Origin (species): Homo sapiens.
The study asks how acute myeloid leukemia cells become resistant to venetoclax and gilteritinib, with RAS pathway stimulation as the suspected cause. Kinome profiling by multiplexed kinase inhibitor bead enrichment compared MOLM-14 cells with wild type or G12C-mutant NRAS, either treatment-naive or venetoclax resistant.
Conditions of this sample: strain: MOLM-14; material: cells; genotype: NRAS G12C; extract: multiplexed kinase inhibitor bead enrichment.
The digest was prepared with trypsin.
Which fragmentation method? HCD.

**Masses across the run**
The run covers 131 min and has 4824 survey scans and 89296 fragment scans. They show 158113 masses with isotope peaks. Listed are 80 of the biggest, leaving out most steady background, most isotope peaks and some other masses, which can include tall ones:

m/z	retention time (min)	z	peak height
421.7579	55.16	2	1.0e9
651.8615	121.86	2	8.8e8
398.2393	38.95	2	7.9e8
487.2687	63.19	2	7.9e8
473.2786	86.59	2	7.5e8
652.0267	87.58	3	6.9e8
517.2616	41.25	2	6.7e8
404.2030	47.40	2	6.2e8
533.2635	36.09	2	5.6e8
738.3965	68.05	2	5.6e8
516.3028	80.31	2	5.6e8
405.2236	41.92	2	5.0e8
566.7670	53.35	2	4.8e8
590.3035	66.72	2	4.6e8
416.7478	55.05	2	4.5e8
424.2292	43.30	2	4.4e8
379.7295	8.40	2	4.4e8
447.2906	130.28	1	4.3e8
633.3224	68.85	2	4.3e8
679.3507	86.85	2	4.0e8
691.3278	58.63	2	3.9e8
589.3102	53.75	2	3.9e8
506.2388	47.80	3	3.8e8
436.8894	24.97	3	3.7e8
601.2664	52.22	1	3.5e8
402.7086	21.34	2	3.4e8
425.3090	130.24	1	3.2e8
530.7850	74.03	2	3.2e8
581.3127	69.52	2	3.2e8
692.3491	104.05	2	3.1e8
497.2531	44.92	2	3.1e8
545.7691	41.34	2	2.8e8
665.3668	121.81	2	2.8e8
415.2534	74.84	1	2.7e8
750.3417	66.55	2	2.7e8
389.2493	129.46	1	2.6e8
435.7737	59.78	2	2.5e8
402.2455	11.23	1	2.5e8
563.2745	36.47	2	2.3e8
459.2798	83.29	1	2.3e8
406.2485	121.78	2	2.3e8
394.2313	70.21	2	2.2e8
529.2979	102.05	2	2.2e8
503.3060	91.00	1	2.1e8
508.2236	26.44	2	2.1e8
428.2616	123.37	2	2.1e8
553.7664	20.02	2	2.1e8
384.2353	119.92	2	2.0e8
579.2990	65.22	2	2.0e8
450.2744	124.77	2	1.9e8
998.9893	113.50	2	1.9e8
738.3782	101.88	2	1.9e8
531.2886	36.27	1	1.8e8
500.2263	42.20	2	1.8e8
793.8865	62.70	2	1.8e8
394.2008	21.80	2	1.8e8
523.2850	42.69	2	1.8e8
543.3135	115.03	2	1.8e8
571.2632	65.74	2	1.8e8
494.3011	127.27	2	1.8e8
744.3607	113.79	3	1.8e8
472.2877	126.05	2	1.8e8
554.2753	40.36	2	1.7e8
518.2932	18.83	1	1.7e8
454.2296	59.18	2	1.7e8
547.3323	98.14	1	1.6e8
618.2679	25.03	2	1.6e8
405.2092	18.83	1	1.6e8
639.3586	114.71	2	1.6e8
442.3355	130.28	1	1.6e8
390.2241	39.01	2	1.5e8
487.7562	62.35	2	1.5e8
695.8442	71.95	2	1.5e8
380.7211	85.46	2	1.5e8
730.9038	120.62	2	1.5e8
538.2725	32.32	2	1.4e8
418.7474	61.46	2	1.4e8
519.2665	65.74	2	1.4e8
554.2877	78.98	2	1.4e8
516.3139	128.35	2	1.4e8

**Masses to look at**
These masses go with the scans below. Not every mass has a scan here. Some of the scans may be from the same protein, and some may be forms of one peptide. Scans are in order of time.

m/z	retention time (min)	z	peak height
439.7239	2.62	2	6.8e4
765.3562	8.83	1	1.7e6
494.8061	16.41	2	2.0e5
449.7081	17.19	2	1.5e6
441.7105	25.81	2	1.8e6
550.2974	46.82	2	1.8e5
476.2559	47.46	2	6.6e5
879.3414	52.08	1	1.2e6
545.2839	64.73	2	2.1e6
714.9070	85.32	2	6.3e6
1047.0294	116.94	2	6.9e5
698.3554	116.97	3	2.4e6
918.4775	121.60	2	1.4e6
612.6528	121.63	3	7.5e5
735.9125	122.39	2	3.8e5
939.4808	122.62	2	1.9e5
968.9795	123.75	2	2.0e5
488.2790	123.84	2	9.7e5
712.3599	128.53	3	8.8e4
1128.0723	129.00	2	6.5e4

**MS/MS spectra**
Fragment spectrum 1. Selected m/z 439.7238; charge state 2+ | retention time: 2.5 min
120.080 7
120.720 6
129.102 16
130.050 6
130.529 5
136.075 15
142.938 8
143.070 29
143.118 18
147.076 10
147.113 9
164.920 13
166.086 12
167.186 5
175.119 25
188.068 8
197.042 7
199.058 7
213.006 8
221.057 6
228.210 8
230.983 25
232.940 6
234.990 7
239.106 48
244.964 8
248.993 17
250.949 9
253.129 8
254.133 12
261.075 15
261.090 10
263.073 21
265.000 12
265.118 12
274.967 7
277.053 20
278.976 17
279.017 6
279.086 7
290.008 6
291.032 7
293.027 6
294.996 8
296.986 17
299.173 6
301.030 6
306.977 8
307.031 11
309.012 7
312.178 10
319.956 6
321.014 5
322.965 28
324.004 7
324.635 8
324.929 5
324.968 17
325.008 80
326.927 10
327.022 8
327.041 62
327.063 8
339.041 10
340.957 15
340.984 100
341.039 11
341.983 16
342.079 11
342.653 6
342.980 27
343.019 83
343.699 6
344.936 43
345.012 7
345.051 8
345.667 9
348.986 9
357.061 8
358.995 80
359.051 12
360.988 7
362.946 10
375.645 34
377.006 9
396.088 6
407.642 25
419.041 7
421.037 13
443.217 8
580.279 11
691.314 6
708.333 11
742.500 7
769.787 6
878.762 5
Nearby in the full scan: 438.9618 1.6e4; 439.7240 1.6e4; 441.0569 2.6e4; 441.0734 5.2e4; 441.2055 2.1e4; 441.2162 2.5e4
Ion assignments: 143.118 is a(2) | 175.119 is y(1) | 299.173 is b(3) | 312.178 is y(2) | 443.217 is y(3) | 580.279 is y(4) | 691.314 is y(5)-NH3 | 708.333 is y(5)
Potential peptides:
  AVQHMHR	90%
Source protein: Cyclin-G-associated kinase (GAK, O14976)

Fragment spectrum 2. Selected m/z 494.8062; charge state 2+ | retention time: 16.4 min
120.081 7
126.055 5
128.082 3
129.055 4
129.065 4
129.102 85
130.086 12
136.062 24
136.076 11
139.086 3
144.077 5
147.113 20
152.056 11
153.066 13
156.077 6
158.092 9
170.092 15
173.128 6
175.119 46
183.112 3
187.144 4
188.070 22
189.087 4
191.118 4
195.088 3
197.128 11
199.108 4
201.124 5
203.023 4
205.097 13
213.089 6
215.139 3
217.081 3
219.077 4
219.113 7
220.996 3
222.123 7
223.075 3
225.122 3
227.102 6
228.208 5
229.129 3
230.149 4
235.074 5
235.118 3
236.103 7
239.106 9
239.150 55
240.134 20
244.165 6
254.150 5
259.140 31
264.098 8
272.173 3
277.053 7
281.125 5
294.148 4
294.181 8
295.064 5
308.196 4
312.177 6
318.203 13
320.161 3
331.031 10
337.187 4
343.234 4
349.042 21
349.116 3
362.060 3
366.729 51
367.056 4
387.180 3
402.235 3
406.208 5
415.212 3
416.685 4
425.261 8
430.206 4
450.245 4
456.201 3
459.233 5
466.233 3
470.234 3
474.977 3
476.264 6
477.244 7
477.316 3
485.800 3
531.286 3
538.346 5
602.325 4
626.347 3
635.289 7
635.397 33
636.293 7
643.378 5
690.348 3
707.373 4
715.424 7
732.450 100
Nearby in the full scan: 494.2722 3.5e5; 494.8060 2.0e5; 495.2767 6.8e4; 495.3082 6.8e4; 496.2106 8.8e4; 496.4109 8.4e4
Ion assignments: 158.092 is y(1)-NH3 | 175.119 is y(1) | 239.150 is b(2)-H2O | 240.134 is b(2)-NH3 | 308.196 is int. PPI | 312.177 is y(2) | 318.203 is y(5)^2 | 337.187 is b(3)-NH3 | 366.729 is y(6)^2 | 425.261 is y(3) | 485.800 is prec-H2O^2 | 538.346 is y(4) | 635.397 is y(5) | 715.424 is y(6)-NH3 | 732.450 is y(6)
Potential peptides:
  QKPPIIHR	99%
Source protein: Cyclin-G-associated kinase (GAK, O14976)

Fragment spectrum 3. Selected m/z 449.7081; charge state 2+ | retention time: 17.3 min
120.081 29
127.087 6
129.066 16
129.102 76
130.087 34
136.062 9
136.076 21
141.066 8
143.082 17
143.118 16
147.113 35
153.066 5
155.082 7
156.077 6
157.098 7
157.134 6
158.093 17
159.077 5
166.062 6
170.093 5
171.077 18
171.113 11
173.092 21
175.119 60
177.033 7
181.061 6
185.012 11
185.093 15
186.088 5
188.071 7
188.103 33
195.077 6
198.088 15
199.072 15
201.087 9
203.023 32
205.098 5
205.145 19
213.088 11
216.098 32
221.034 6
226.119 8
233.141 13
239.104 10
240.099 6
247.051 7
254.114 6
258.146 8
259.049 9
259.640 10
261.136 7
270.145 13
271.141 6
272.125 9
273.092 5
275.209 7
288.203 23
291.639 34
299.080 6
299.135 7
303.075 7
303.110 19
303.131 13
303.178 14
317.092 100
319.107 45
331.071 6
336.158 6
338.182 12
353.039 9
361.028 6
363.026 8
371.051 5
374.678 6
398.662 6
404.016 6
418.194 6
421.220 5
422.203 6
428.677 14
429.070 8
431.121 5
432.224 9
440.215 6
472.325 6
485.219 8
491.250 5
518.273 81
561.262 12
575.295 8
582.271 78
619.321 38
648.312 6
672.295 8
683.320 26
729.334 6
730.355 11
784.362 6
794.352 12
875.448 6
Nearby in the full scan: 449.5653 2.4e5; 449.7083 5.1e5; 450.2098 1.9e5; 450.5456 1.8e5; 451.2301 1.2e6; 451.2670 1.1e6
Ion assignments: 136.076 is imm. Y | 158.093 is y(1)-NH3 | 175.119 is y(1) | 188.103 is a(2) | 198.088 is b(2)-H2O | 199.072 is b(2)-NH3 | 216.098 is b(2) | 259.640 is y(4)-CH4SO^2 | 291.639 is y(4)^2 | 299.135 is b(3)-H2O | 338.182 is y(2) | 421.220 is y(3)-CH4SO | 485.219 is y(3) | 518.273 is y(4)-CH4SO | 582.271 is y(4) | 619.321 is y(5)-CH4SO | 683.320 is y(5) | 784.362 is y(6)
Potential peptides:
  NTTPM(ox)YR	99%
Source protein: Cyclin-G-associated kinase (GAK, O14976)

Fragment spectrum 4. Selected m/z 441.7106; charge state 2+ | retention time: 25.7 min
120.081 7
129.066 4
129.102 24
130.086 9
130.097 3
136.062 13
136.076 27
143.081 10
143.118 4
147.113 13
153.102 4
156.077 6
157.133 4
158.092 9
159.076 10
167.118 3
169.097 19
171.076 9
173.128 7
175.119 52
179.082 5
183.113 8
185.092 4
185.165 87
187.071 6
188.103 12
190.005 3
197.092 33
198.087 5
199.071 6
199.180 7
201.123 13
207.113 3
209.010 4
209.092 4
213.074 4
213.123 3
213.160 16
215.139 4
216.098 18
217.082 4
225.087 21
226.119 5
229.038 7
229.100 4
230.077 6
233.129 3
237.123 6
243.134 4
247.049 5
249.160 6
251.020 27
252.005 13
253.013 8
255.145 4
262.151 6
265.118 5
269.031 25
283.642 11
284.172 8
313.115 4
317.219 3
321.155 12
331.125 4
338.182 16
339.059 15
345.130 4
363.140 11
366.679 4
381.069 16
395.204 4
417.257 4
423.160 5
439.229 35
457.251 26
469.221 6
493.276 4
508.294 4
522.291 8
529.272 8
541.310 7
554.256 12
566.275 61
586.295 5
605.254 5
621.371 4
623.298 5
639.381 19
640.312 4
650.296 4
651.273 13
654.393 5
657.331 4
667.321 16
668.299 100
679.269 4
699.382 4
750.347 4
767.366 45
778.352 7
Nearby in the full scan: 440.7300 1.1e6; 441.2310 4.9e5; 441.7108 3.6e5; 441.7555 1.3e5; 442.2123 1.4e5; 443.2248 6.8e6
Relative to scan 3, this peptide measures about 16.00 Da lighter. Shared peaks include scan 3's b(2), y(1) and y(2). Moved by the same mass, divided by the ion's charge: that scan's y(3) to 469.221, y(4) to 566.275, y(4)^2 to 283.642, y(5) to 667.321.
Ion assignments: 136.076 is imm. Y | 158.092 is y(1)-NH3 | 175.119 is y(1) | 188.103 is a(2) | 198.087 is b(2)-H2O | 199.071 is b(2)-NH3 | 216.098 is b(2) | 283.642 is y(4)^2 | 321.155 is y(2)-NH3 | 338.182 is y(2) | 469.221 is y(3) | 566.275 is y(4) | 650.296 is y(5)-NH3 | 667.321 is y(5)
Potential peptides:
  NTTPMYR	98%
Source protein: Cyclin-G-associated kinase (GAK, O14976)

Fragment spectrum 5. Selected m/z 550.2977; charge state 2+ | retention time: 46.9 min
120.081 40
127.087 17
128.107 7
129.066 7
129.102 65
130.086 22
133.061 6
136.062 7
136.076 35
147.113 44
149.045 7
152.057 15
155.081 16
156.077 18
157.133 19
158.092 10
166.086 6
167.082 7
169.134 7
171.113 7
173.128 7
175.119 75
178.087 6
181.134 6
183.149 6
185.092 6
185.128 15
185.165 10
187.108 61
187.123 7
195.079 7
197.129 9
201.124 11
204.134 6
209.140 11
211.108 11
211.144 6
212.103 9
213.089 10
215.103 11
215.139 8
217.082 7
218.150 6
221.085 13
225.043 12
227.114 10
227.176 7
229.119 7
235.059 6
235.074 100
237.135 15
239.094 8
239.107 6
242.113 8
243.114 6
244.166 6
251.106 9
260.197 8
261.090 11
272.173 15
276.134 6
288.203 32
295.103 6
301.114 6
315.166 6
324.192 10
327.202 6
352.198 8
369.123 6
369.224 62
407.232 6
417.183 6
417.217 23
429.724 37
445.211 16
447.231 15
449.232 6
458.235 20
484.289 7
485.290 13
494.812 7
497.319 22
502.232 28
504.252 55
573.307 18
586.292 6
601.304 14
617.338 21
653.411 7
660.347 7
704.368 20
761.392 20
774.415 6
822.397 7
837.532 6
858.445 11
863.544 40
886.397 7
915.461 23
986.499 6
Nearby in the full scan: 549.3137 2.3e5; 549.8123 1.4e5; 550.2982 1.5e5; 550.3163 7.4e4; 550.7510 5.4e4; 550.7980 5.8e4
Ion assignments: 157.133 is a(2) | 158.092 is y(1)-NH3 | 175.119 is y(1) | 185.128 is b(2) | 212.103 is int. GPG | 242.113 is int. PGS | 315.166 is int. GSLG | 429.724 is y(10)^2 | 447.231 is y(5) | 449.232 is y(11)-H2O^2 | 458.235 is y(11)^2 | 504.252 is y(6) | 617.338 is y(7) | 704.368 is y(8) | 761.392 is y(9) | 858.445 is y(10) | 915.461 is y(11) | 986.499 is y(12)
Potential peptides:
  LAGPGSLGGASGR	99%
Source protein: Cyclin-G-associated kinase (GAK, O14976)

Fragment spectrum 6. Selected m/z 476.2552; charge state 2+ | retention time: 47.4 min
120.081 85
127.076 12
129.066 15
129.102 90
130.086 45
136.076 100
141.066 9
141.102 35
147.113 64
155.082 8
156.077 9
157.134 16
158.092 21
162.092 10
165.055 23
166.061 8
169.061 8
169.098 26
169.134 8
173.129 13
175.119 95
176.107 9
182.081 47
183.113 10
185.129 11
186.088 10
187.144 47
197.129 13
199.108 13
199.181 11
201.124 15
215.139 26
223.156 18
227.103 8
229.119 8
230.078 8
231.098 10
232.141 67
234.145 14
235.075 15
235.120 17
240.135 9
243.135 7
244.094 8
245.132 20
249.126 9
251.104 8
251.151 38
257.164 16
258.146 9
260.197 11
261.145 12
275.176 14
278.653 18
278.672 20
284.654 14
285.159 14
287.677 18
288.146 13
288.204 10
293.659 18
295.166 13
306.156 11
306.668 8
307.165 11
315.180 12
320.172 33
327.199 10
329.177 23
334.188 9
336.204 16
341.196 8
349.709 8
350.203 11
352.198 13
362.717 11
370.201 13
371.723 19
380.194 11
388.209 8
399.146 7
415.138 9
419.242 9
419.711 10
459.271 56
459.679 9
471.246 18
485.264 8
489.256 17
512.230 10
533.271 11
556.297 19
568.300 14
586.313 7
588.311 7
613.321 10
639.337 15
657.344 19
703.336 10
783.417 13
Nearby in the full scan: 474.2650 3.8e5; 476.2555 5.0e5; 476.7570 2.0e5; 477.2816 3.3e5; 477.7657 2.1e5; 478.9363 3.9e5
Ion assignments: 136.076 is imm. Y | 141.102 is a(2) | 169.098 is b(2) | 182.081 is y(1) | 278.653 is b(5)^2 | 288.146 is b(3)-H2O | 295.166 is y(2) | 306.156 is b(3) | 320.172 is b(6)-H2O^2 | 329.177 is b(6)^2 | 334.188 is int. LHT-H2O | 352.198 is int. LHT | 388.209 is int. HLH | 419.242 is b(4) | 485.264 is int. PHLH | 489.256 is int. HLHT | 533.271 is y(4) | 556.297 is b(5) | 586.313 is int. PHLHT | 639.337 is b(6)-H2O | 657.344 is b(6) | 783.417 is y(6)
Potential peptides:
  APHLHTLY	98%
Source protein: Cyclin-G-associated kinase (GAK, O14976)

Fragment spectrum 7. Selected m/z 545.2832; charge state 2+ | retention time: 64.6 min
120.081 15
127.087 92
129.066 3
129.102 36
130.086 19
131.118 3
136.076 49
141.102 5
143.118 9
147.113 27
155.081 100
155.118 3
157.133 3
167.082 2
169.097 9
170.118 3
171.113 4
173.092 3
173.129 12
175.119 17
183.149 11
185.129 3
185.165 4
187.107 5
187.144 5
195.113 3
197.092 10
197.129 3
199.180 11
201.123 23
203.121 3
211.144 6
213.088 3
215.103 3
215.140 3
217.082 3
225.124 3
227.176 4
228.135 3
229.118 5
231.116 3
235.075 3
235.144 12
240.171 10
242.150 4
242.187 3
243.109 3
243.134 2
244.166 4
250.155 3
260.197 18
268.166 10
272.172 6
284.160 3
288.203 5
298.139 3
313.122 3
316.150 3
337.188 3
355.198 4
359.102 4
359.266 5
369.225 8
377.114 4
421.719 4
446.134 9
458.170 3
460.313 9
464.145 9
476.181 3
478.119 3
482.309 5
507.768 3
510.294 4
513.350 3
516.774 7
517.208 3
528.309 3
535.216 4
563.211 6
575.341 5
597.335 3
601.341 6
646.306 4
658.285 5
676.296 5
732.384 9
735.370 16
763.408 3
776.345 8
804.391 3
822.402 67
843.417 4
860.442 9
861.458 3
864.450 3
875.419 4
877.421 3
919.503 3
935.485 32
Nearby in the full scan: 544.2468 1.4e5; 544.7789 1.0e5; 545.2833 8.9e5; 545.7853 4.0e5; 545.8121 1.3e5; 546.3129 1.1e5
Ion assignments: 127.087 is a(2) | 129.102 is y(1)-H2O | 130.086 is y(1)-NH3 | 147.113 is y(1) | 155.081 is b(2) | 173.129 is int. LS-CO | 183.149 is int. PL-CO | 201.123 is int. LS | 211.144 is int. PL | 217.082 is int. DT | 240.171 is a(3) | 242.187 is y(2)-H2O | 250.155 is b(3)-H2O | 260.197 is y(2) | 268.166 is b(3) | 298.139 is int. DTV-H2O | 316.150 is int. DTV | 337.188 is b(4)-H2O | 355.198 is b(4) | 359.102 is int. C(cam)DT-H2O | 359.266 is y(3) | 377.114 is int. C(cam)DT | 460.313 is y(4) | 464.145 is int. SC(cam)DT | 476.181 is int. LSC(cam)D | 507.768 is y(9)-H2O^2 | 516.774 is y(9)^2 | 575.341 is y(5) | 735.370 is y(6) | 804.391 is y(7)-H2O | 822.402 is y(7) | 935.485 is y(8)
Potential peptides:
  GPLSC(cam)DTVLK	99%
Source protein: Cyclin-G-associated kinase (GAK, O14976)

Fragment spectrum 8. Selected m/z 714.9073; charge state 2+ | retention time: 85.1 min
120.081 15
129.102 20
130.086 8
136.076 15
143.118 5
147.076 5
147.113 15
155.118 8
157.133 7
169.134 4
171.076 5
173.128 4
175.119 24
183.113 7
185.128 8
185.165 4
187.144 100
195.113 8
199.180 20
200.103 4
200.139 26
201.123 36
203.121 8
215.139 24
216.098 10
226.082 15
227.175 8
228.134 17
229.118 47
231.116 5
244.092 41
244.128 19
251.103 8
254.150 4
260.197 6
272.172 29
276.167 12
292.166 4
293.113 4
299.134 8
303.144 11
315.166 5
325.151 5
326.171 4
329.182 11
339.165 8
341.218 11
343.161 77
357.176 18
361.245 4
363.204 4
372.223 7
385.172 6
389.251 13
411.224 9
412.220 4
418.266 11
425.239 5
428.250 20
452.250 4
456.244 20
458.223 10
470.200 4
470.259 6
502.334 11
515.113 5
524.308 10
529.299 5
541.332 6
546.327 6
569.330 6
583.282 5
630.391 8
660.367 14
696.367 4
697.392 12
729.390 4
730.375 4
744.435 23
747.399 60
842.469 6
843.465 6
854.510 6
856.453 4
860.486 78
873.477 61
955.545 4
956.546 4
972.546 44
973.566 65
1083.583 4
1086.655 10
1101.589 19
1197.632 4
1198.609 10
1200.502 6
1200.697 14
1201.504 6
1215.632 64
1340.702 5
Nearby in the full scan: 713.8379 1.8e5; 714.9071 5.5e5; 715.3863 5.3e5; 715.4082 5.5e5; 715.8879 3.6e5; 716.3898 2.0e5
Ion assignments: 129.102 is y(1)-H2O | 130.086 is y(1)-NH3 | 147.113 is y(1) | 201.123 is a(2) | 229.118 is b(2) | 260.197 is y(2) | 315.166 is a(3) | 325.151 is b(3)-H2O | 339.165 is int. ENL-H2O | 341.218 is int. NLL | 343.161 is b(3) | 357.176 is int. ENL | 361.245 is y(3) | 418.266 is y(4) | 428.250 is a(4) | 456.244 is b(4) | 470.259 is int. ENLL | 529.299 is y(5)-NH3 | 541.332 is a(5) | 546.327 is y(5) | 569.330 is b(5) | 660.367 is y(6) | 729.390 is y(7)-H2O | 730.375 is y(7)-NH3 | 747.399 is y(7) | 842.469 is y(8)-H2O | 843.465 is y(8)-NH3 | 860.486 is y(8) | 956.546 is y(9)-NH3 | 973.566 is y(9) | 1086.655 is y(10) | 1200.697 is y(11)
Potential peptides:
  VENLLLSNQGTIK	99%
Source protein: Cyclin-G-associated kinase (GAK, O14976)

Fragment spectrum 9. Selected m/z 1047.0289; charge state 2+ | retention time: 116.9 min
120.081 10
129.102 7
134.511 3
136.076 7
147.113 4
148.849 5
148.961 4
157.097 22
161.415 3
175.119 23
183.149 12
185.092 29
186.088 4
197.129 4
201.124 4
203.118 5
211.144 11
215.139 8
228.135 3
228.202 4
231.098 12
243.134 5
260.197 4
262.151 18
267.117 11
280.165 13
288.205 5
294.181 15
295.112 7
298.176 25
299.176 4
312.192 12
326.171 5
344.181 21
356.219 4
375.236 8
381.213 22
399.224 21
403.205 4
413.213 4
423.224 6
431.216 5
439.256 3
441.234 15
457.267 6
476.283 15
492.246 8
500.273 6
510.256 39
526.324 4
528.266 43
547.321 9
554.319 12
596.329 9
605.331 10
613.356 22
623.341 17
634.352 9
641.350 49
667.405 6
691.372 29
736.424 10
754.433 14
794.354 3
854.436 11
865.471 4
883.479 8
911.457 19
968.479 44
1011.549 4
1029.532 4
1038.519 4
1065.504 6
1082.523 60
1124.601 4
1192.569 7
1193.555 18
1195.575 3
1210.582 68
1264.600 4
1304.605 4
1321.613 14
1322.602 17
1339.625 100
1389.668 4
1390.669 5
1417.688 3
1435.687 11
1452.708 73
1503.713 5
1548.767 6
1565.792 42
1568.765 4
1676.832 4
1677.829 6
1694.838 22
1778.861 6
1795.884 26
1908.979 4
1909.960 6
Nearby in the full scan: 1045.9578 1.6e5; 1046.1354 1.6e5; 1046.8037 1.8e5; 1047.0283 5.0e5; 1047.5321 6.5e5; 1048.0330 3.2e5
Ion assignments: 136.076 is imm. Y | 157.097 is a(2) | 175.119 is y(1) | 183.149 is int. PI-CO | 185.092 is b(2) | 197.129 is int. IT-H2O | 201.124 is int. LS | 211.144 is int. PI | 215.139 is int. IT | 231.098 is int. TE | 243.134 is int. EL | 262.151 is y(2) | 280.165 is b(3)-H2O | 294.181 is int. PIT-H2O | 298.176 is b(3) | 312.192 is int. PIT | 326.171 is int. ITE-H2O | 344.181 is int. ITE | 356.219 is int. ELL | 375.236 is y(3) | 381.213 is b(4)-H2O | 399.224 is b(4) | 441.234 is int. PITE | 457.267 is int. ITEL | 476.283 is y(4) | 500.273 is a(5) | 510.256 is b(5)-H2O | 528.266 is b(5) | 547.321 is y(5) | 554.319 is int. PITEL | 613.356 is a(6) | 623.341 is b(6)-H2O | 634.352 is y(6) | 641.350 is b(6) | 667.405 is int. PITELL | 691.372 is y(7) | 736.424 is b(7)-H2O | 754.433 is b(7) | 854.436 is y(8) | 865.471 is b(8)-H2O | 883.479 is b(8) | 911.457 is y(9) | 968.479 is y(10) | 1038.519 is prec-NH3^2 | 1065.504 is y(11)-NH3 | 1082.523 is y(11) | 1192.569 is y(12)-H2O | 1193.555 is y(12)-NH3 | 1210.582 is y(12) | 1321.613 is y(13)-H2O | 1322.602 is y(13)-NH3 | 1339.625 is y(13) | 1435.687 is y(14)-NH3 | 1452.708 is y(14) | 1548.767 is y(15)-NH3 | 1565.792 is y(15) | 1676.832 is y(16)-H2O | 1677.829 is y(16)-H2O isotope | 1694.838 is y(16) | 1778.861 is y(17)-NH3 | 1795.884 is y(17) | 1908.979 is y(18)
Potential peptides:
  SPITELLEQNGGYGSATLSR	99%
Source protein: Cyclin-G-associated kinase (GAK, O14976)

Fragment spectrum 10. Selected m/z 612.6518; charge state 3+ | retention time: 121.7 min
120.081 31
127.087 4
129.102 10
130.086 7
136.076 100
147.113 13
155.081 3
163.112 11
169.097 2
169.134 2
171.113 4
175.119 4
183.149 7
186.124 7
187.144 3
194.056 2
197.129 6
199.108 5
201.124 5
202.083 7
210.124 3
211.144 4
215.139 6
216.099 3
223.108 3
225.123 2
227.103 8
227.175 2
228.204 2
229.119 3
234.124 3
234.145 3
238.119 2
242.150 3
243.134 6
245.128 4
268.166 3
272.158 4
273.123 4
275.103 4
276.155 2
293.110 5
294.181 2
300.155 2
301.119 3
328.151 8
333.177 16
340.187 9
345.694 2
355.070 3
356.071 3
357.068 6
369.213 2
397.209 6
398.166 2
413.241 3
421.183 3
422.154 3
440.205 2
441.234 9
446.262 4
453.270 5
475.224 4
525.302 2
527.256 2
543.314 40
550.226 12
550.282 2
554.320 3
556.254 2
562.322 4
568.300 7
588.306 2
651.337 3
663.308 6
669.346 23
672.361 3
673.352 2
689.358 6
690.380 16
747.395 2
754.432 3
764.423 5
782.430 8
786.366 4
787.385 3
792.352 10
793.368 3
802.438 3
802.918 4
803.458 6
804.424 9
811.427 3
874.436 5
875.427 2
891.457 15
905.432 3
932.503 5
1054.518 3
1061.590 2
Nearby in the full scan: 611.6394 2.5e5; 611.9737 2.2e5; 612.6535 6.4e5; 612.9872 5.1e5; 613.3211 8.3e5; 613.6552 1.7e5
Ion assignments: 120.081 is imm. F | 129.102 is y(1)-H2O | 130.086 is y(1)-NH3 | 136.076 is imm. Y | 147.113 is y(1) | 171.113 is a(2) | 183.149 is int. PI-CO | 199.108 is b(2) | 201.124 is int. ID-CO | 202.083 is int. SN | 211.144 is int. PI | 215.139 is int. EI-CO | 225.123 is int. EI-H2O | 227.103 is int. PE | 227.175 is int. II | 229.119 is int. ID | 243.134 is int. EI | 245.128 is int. FP | 268.166 is int. PIG | 272.158 is y(5)^2 | 276.155 is y(2) | 300.155 is a(3) | 328.151 is b(3) | 333.177 is y(3) | 340.187 is int. PEI | 345.694 is y(6)^2 | 397.209 is int. PIGE | 413.241 is a(4) | 441.234 is b(4) | 446.262 is y(4) | 453.270 is int. PEII | 525.302 is y(5)-H2O | 543.314 is y(5) | 554.320 is b(5) | 568.300 is int. PEIID | 651.337 is b(6)-H2O | 669.346 is b(6) | 673.352 is y(6)-NH3 | 689.358 is y(12)-H2O^2 | 690.380 is y(6) | 754.432 is a(7) | 764.423 is b(7)-H2O | 782.430 is b(7) | 804.424 is y(7) | 874.436 is y(8)-NH3 | 891.457 is y(8) | 1054.518 is y(9)
Potential peptides:
  TPEIIDLYSNFPIGEK	99%
Source protein: Cyclin-G-associated kinase (GAK, O14976)

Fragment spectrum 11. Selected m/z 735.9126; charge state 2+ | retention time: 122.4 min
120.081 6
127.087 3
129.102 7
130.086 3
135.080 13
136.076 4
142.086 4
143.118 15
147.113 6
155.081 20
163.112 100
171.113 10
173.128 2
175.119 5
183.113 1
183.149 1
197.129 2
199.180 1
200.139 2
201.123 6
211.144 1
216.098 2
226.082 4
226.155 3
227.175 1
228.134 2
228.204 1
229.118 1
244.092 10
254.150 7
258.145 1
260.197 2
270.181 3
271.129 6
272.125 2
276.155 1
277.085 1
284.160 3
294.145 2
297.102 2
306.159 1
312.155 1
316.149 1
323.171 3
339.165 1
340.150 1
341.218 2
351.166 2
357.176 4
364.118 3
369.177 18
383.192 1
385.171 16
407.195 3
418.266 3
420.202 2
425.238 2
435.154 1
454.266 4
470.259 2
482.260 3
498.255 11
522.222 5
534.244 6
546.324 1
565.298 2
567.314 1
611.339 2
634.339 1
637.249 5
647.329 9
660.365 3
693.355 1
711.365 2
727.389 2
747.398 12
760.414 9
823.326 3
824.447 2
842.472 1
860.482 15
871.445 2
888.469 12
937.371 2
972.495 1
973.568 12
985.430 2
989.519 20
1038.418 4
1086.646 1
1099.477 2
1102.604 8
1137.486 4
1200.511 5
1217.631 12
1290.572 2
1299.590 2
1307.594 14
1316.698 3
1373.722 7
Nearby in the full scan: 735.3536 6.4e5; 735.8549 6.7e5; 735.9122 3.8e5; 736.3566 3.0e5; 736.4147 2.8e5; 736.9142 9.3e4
Against scan 8, this peptide measures about 42.01 Da heavier. Shared peaks include that scan's y(2), y(4), y(5), y(6), y(7), y(8), y(9) and y(10). Moved by the same mass: scan 8's b(2) to 271.129, b(3) to 385.171, b(4) to 498.255, b(5) to 611.339.
Ion assignments: 129.102 is y(1)-H2O | 130.086 is y(1)-NH3 | 142.086 is b(1) | 147.113 is y(1) | 260.197 is y(2) | 271.129 is b(2) | 357.176 is a(3) | 385.171 is b(3) | 418.266 is y(4) | 470.259 is a(4) | 498.255 is b(4) | 546.324 is y(5) | 611.339 is b(5) | 660.365 is y(6) | 747.398 is y(7) | 842.472 is y(8)-H2O | 860.482 is y(8) | 973.568 is y(9) | 1086.646 is y(10)
Potential peptides:
  (ac)-VENLLLSNQGTIK	90%
Source protein: Cyclin-G-associated kinase (GAK, O14976)

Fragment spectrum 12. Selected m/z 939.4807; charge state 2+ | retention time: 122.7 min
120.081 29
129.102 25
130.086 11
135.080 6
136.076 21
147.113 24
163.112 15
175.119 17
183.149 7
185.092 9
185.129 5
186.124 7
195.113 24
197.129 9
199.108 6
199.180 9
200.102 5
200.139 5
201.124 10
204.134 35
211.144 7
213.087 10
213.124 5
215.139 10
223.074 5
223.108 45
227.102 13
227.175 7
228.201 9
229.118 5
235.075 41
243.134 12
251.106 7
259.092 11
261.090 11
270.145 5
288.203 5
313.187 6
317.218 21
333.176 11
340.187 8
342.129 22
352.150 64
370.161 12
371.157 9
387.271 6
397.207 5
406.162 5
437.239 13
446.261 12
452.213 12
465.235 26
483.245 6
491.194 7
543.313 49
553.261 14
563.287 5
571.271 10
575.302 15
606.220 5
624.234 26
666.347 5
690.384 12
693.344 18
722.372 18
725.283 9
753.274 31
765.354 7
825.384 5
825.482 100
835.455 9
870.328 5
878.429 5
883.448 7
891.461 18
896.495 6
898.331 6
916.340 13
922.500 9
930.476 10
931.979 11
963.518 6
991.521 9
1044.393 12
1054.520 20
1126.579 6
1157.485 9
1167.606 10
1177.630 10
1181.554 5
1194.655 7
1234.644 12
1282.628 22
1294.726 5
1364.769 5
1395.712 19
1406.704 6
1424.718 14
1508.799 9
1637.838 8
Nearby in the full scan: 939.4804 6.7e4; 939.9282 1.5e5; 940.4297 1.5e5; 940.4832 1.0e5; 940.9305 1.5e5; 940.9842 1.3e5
Against scan 10, the neutral mass is about 42.01 Da heavier. Recurring here: that scan's y(1), y(3), y(4), y(5), y(6), y(8) and y(9). Moved by the same mass: scan 10's b(3) to 370.161, b(4) to 483.245.
Ion assignments: 120.081 is imm. F | 129.102 is y(1)-H2O | 130.086 is y(1)-NH3 | 136.076 is imm. Y | 147.113 is y(1) | 213.124 is a(2) | 223.108 is b(2)-H2O | 333.176 is y(3) | 340.187 is int. PEI | 352.150 is b(3)-H2O | 370.161 is b(3) | 397.207 is int. PIGE | 446.261 is y(4) | 465.235 is b(4)-H2O | 483.245 is b(4) | 543.313 is y(5) | 575.302 is y(10)-H2O^2 | 690.384 is y(6) | 693.344 is b(6)-H2O | 891.461 is y(8) | 930.476 is prec-H2O^2 | 1054.520 is y(9) | 1167.606 is y(10) | 1282.628 is y(11) | 1395.712 is y(12) | 1508.799 is y(13) | 1637.838 is y(14)
Potential peptides:
  (ac)-TPEIIDLYSNFPIGEK	75%
Source protein: Cyclin-G-associated kinase (GAK, O14976), if the peptide is right

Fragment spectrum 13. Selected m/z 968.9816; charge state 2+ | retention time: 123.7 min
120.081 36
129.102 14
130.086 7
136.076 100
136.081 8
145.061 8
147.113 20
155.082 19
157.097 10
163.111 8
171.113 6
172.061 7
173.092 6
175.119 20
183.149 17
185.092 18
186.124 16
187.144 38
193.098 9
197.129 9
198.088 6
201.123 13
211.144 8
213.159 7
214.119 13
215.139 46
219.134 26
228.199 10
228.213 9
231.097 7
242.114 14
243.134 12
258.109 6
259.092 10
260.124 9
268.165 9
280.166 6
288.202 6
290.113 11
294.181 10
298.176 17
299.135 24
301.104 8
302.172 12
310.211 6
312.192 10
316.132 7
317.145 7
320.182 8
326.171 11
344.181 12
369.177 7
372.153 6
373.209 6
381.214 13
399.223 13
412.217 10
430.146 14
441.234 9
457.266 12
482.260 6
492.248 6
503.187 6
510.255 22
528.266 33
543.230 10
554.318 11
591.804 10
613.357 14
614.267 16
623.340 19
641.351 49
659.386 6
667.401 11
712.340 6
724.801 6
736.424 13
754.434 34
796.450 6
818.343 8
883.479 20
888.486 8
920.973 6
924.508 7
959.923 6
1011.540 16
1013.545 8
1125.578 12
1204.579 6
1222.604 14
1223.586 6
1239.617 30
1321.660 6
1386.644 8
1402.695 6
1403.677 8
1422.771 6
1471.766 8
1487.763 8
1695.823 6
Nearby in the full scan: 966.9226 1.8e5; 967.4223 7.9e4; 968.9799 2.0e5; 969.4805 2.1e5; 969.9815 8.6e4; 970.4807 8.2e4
Against scan 9, the neutral mass is about 156.09 Da lighter. Shared peaks include that scan's b(2), b(3), b(4), b(5), b(6), b(7) and b(8). Moved by the same mass: scan 9's y(3) to 219.134 (y(2) here), y(4) to 320.182 (y(3) here).
Ion assignments: 136.076 is imm. Y | 157.097 is a(2) | 185.092 is b(2) | 201.123 is y(2)-H2O | 219.134 is y(2) | 242.114 is int. SAT-H2O | 260.124 is int. SAT | 280.166 is b(3)-H2O | 294.181 is int. PIT-H2O | 298.176 is b(3) | 302.172 is y(3)-H2O | 312.192 is int. PIT | 317.145 is int. GSAT | 320.182 is y(3) | 326.171 is int. ITE-H2O | 344.181 is int. ITE | 372.153 is int. EQN | 373.209 is y(4)-H2O | 381.214 is b(4)-H2O | 399.223 is b(4) | 441.234 is int. PITE | 457.266 is int. ITEL | 510.255 is b(5)-H2O | 528.266 is b(5) | 554.318 is int. PITEL | 613.357 is a(6) | 623.340 is b(6)-H2O | 641.351 is b(6) | 667.401 is int. PITELL | 736.424 is b(7)-H2O | 754.434 is b(7) | 883.479 is b(8) | 1011.540 is b(9) | 1125.578 is b(10) | 1222.604 is b(12)-NH3 | 1239.617 is b(12) | 1402.695 is b(13)
Potential peptides:
  SPITELLEQNGGYGSATLS	99%
Source protein: Cyclin-G-associated kinase (GAK, O14976)

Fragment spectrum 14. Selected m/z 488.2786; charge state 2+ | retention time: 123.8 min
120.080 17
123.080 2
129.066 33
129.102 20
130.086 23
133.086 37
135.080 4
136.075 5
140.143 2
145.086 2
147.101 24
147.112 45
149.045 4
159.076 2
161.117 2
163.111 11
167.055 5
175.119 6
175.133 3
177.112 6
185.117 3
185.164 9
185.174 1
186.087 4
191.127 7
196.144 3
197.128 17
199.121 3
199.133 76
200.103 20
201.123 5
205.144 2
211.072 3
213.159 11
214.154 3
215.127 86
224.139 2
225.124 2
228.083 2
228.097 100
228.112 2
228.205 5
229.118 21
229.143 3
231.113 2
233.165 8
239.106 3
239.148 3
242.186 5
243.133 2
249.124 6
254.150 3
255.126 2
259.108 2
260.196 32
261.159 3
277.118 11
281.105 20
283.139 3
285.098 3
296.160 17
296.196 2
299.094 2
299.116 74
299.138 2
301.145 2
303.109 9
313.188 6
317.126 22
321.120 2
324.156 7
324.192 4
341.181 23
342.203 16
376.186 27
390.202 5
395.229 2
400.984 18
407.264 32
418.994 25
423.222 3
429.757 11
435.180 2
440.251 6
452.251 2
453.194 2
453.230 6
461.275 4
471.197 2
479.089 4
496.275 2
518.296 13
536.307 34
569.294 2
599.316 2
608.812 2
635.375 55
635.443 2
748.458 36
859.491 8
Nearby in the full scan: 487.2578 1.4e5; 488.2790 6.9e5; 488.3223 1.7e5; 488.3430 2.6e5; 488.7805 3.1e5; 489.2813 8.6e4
Ion assignments: 120.080 is imm. F | 129.102 is y(1)-H2O | 130.086 is y(1)-NH3 | 147.112 is y(1) | 200.103 is a(2) | 211.072 is b(2)-NH3 | 228.097 is b(2) | 242.186 is y(2)-H2O | 260.196 is y(2) | 313.188 is a(3) | 324.156 is b(3)-NH3 | 324.192 is int. LVE-H2O | 341.181 is b(3) | 342.203 is int. LVE | 376.186 is int. VEF | 390.202 is int. EFL | 407.264 is y(3) | 423.222 is b(4)-NH3 | 429.757 is y(7)-H2O^2 | 440.251 is b(4) | 518.296 is y(4)-H2O | 536.307 is y(4) | 569.294 is b(5) | 635.375 is y(5) | 748.458 is y(6) | 859.491 is y(7)-NH3
Potential peptides:
  (ac)-GQLVEFLK	85%
Source protein: Cyclin-G-associated kinase (GAK, O14976)

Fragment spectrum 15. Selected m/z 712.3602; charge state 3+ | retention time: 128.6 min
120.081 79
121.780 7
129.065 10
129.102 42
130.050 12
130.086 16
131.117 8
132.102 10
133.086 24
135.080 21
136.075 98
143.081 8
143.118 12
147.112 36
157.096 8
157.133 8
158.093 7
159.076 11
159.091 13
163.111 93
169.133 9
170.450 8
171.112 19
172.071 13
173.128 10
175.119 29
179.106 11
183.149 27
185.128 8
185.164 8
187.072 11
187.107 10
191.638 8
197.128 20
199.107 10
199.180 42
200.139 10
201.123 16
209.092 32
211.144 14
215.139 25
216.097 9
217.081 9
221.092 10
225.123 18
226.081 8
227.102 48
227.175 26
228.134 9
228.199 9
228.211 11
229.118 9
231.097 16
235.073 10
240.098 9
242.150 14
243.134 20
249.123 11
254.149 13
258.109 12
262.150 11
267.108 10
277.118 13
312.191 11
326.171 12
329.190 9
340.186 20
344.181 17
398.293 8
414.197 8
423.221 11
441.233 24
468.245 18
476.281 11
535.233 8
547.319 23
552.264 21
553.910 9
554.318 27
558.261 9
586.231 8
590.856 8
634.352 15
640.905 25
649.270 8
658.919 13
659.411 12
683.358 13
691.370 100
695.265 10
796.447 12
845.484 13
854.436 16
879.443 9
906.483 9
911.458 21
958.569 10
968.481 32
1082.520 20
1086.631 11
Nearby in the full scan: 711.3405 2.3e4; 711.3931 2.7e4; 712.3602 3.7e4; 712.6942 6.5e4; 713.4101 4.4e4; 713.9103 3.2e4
Compared with scan 9, this peptide measures about 42.02 Da heavier. The peaks in common include that scan's y(4), y(5), y(6), y(7), y(8), y(9), y(10) and y(11). Moved by the same mass: that scan's b(2) to 227.102, b(3) to 340.186, b(4) to 441.233, b(6) to 683.358, b(7) to 796.447.
Ion assignments: 130.050 is b(1) | 136.075 is imm. Y | 158.093 is y(1)-NH3 | 175.119 is y(1) | 199.107 is a(2) | 209.092 is b(2)-H2O | 216.097 is int. GSA | 227.102 is b(2) | 262.150 is y(2) | 312.191 is a(3) | 326.171 is int. ITE-H2O | 340.186 is b(3) | 344.181 is int. ITE | 423.221 is b(4)-H2O | 441.233 is b(4) | 476.281 is y(4) | 547.319 is y(5) | 552.264 is b(5)-H2O | 554.318 is int. PITEL | 634.352 is y(6) | 683.358 is b(6) | 691.370 is y(7) | 796.447 is b(7) | 854.436 is y(8) | 911.458 is y(9) | 968.481 is y(10) | 1082.520 is y(11)
Potential peptides:
  (ac)-SPITELLEQNGGYGSATLSR	90%
Source protein: Cyclin-G-associated kinase (GAK, O14976)

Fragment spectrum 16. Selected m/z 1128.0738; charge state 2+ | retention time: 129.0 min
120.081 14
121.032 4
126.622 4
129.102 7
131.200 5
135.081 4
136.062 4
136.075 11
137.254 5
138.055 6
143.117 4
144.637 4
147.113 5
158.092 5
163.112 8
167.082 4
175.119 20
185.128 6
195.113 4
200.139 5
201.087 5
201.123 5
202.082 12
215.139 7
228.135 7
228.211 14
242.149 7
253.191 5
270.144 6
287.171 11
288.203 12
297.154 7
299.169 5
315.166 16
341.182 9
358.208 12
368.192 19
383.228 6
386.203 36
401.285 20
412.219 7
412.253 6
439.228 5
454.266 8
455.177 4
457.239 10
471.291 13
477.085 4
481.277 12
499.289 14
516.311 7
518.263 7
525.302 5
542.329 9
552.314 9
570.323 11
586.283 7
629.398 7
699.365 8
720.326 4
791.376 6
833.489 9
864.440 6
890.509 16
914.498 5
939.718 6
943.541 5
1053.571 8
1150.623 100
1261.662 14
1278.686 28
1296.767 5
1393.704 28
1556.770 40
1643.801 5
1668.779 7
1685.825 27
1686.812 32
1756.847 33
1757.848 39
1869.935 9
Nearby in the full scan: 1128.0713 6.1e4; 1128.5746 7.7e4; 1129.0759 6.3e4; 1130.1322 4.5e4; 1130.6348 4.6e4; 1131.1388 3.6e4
Ion assignments: 120.081 is imm. F | 136.075 is imm. Y | 158.092 is y(1)-NH3 | 175.119 is y(1) | 185.128 is int. LA | 201.087 is int. AE | 202.082 is b(3) | 228.135 is int. GGL | 242.149 is int. GLA | 287.171 is a(4) | 288.203 is y(2) | 297.154 is b(4)-H2O | 299.169 is int. GGLA | 315.166 is b(4) | 358.208 is a(5) | 368.192 is b(5)-H2O | 386.203 is b(5) | 401.285 is y(3) | 471.291 is a(6) | 481.277 is b(6)-H2O | 499.289 is b(6) | 516.311 is y(4) | 542.329 is a(7) | 552.314 is b(7)-H2O | 570.323 is b(7) | 629.398 is y(5) | 699.365 is b(8) | 833.489 is y(7) | 890.509 is y(8) | 1053.571 is y(9) | 1150.623 is y(10) | 1261.662 is y(11)-NH3 | 1278.686 is y(11) | 1393.704 is y(12) | 1556.770 is y(13) | 1668.779 is y(14)-NH3 | 1685.825 is y(14) | 1756.847 is y(15) | 1757.848 is y(15) isotope | 1869.935 is y(16)
Potential peptides:
  SGGLALAEYDQPYGGFLDILR	99%
Source protein: Cyclin-G-associated kinase (GAK, O14976)

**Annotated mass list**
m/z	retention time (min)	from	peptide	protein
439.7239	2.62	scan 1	AVQHMHR	GAK
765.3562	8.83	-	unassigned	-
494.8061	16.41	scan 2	QKPPIIHR	GAK
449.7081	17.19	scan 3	NTTPM(ox)YR	GAK
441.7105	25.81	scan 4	NTTPMYR	GAK
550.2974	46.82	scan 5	LAGPGSLGGASGR	GAK
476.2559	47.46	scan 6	APHLHTLY	GAK
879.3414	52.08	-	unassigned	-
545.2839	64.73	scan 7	GPLSC(cam)DTVLK	GAK
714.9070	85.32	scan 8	VENLLLSNQGTIK	GAK
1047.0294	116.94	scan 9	SPITELLEQNGGYGSATLSR	GAK
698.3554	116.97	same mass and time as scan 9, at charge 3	SPITELLEQNGGYGSATLSR	GAK
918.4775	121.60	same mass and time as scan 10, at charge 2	TPEIIDLYSNFPIGEK	GAK
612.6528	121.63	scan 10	TPEIIDLYSNFPIGEK	GAK
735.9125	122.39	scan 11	(ac)-VENLLLSNQGTIK	GAK
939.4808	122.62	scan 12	(ac)-TPEIIDLYSNFPIGEK (uncertain)	GAK, if the peptide is right
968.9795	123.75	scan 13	SPITELLEQNGGYGSATLS	GAK
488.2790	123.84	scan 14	(ac)-GQLVEFLK	GAK
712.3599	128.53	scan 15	(ac)-SPITELLEQNGGYGSATLSR	GAK
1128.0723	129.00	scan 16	SGGLALAEYDQPYGGFLDILR	GAK

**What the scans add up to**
- Scans 1, 2, 3, 4, 5, 6, 7, 8, 9, 10, 11, 13, 14, 15 and 16: 12 peptides of Cyclin-G-associated kinase (GAK, O14976). These scans cover residues 11-23, 128-135, 141-150, 158-172, 176-188, 221-243, 326-345, 359-379 and 479-486 of its 1311 residues. Scan 12 may belong here too.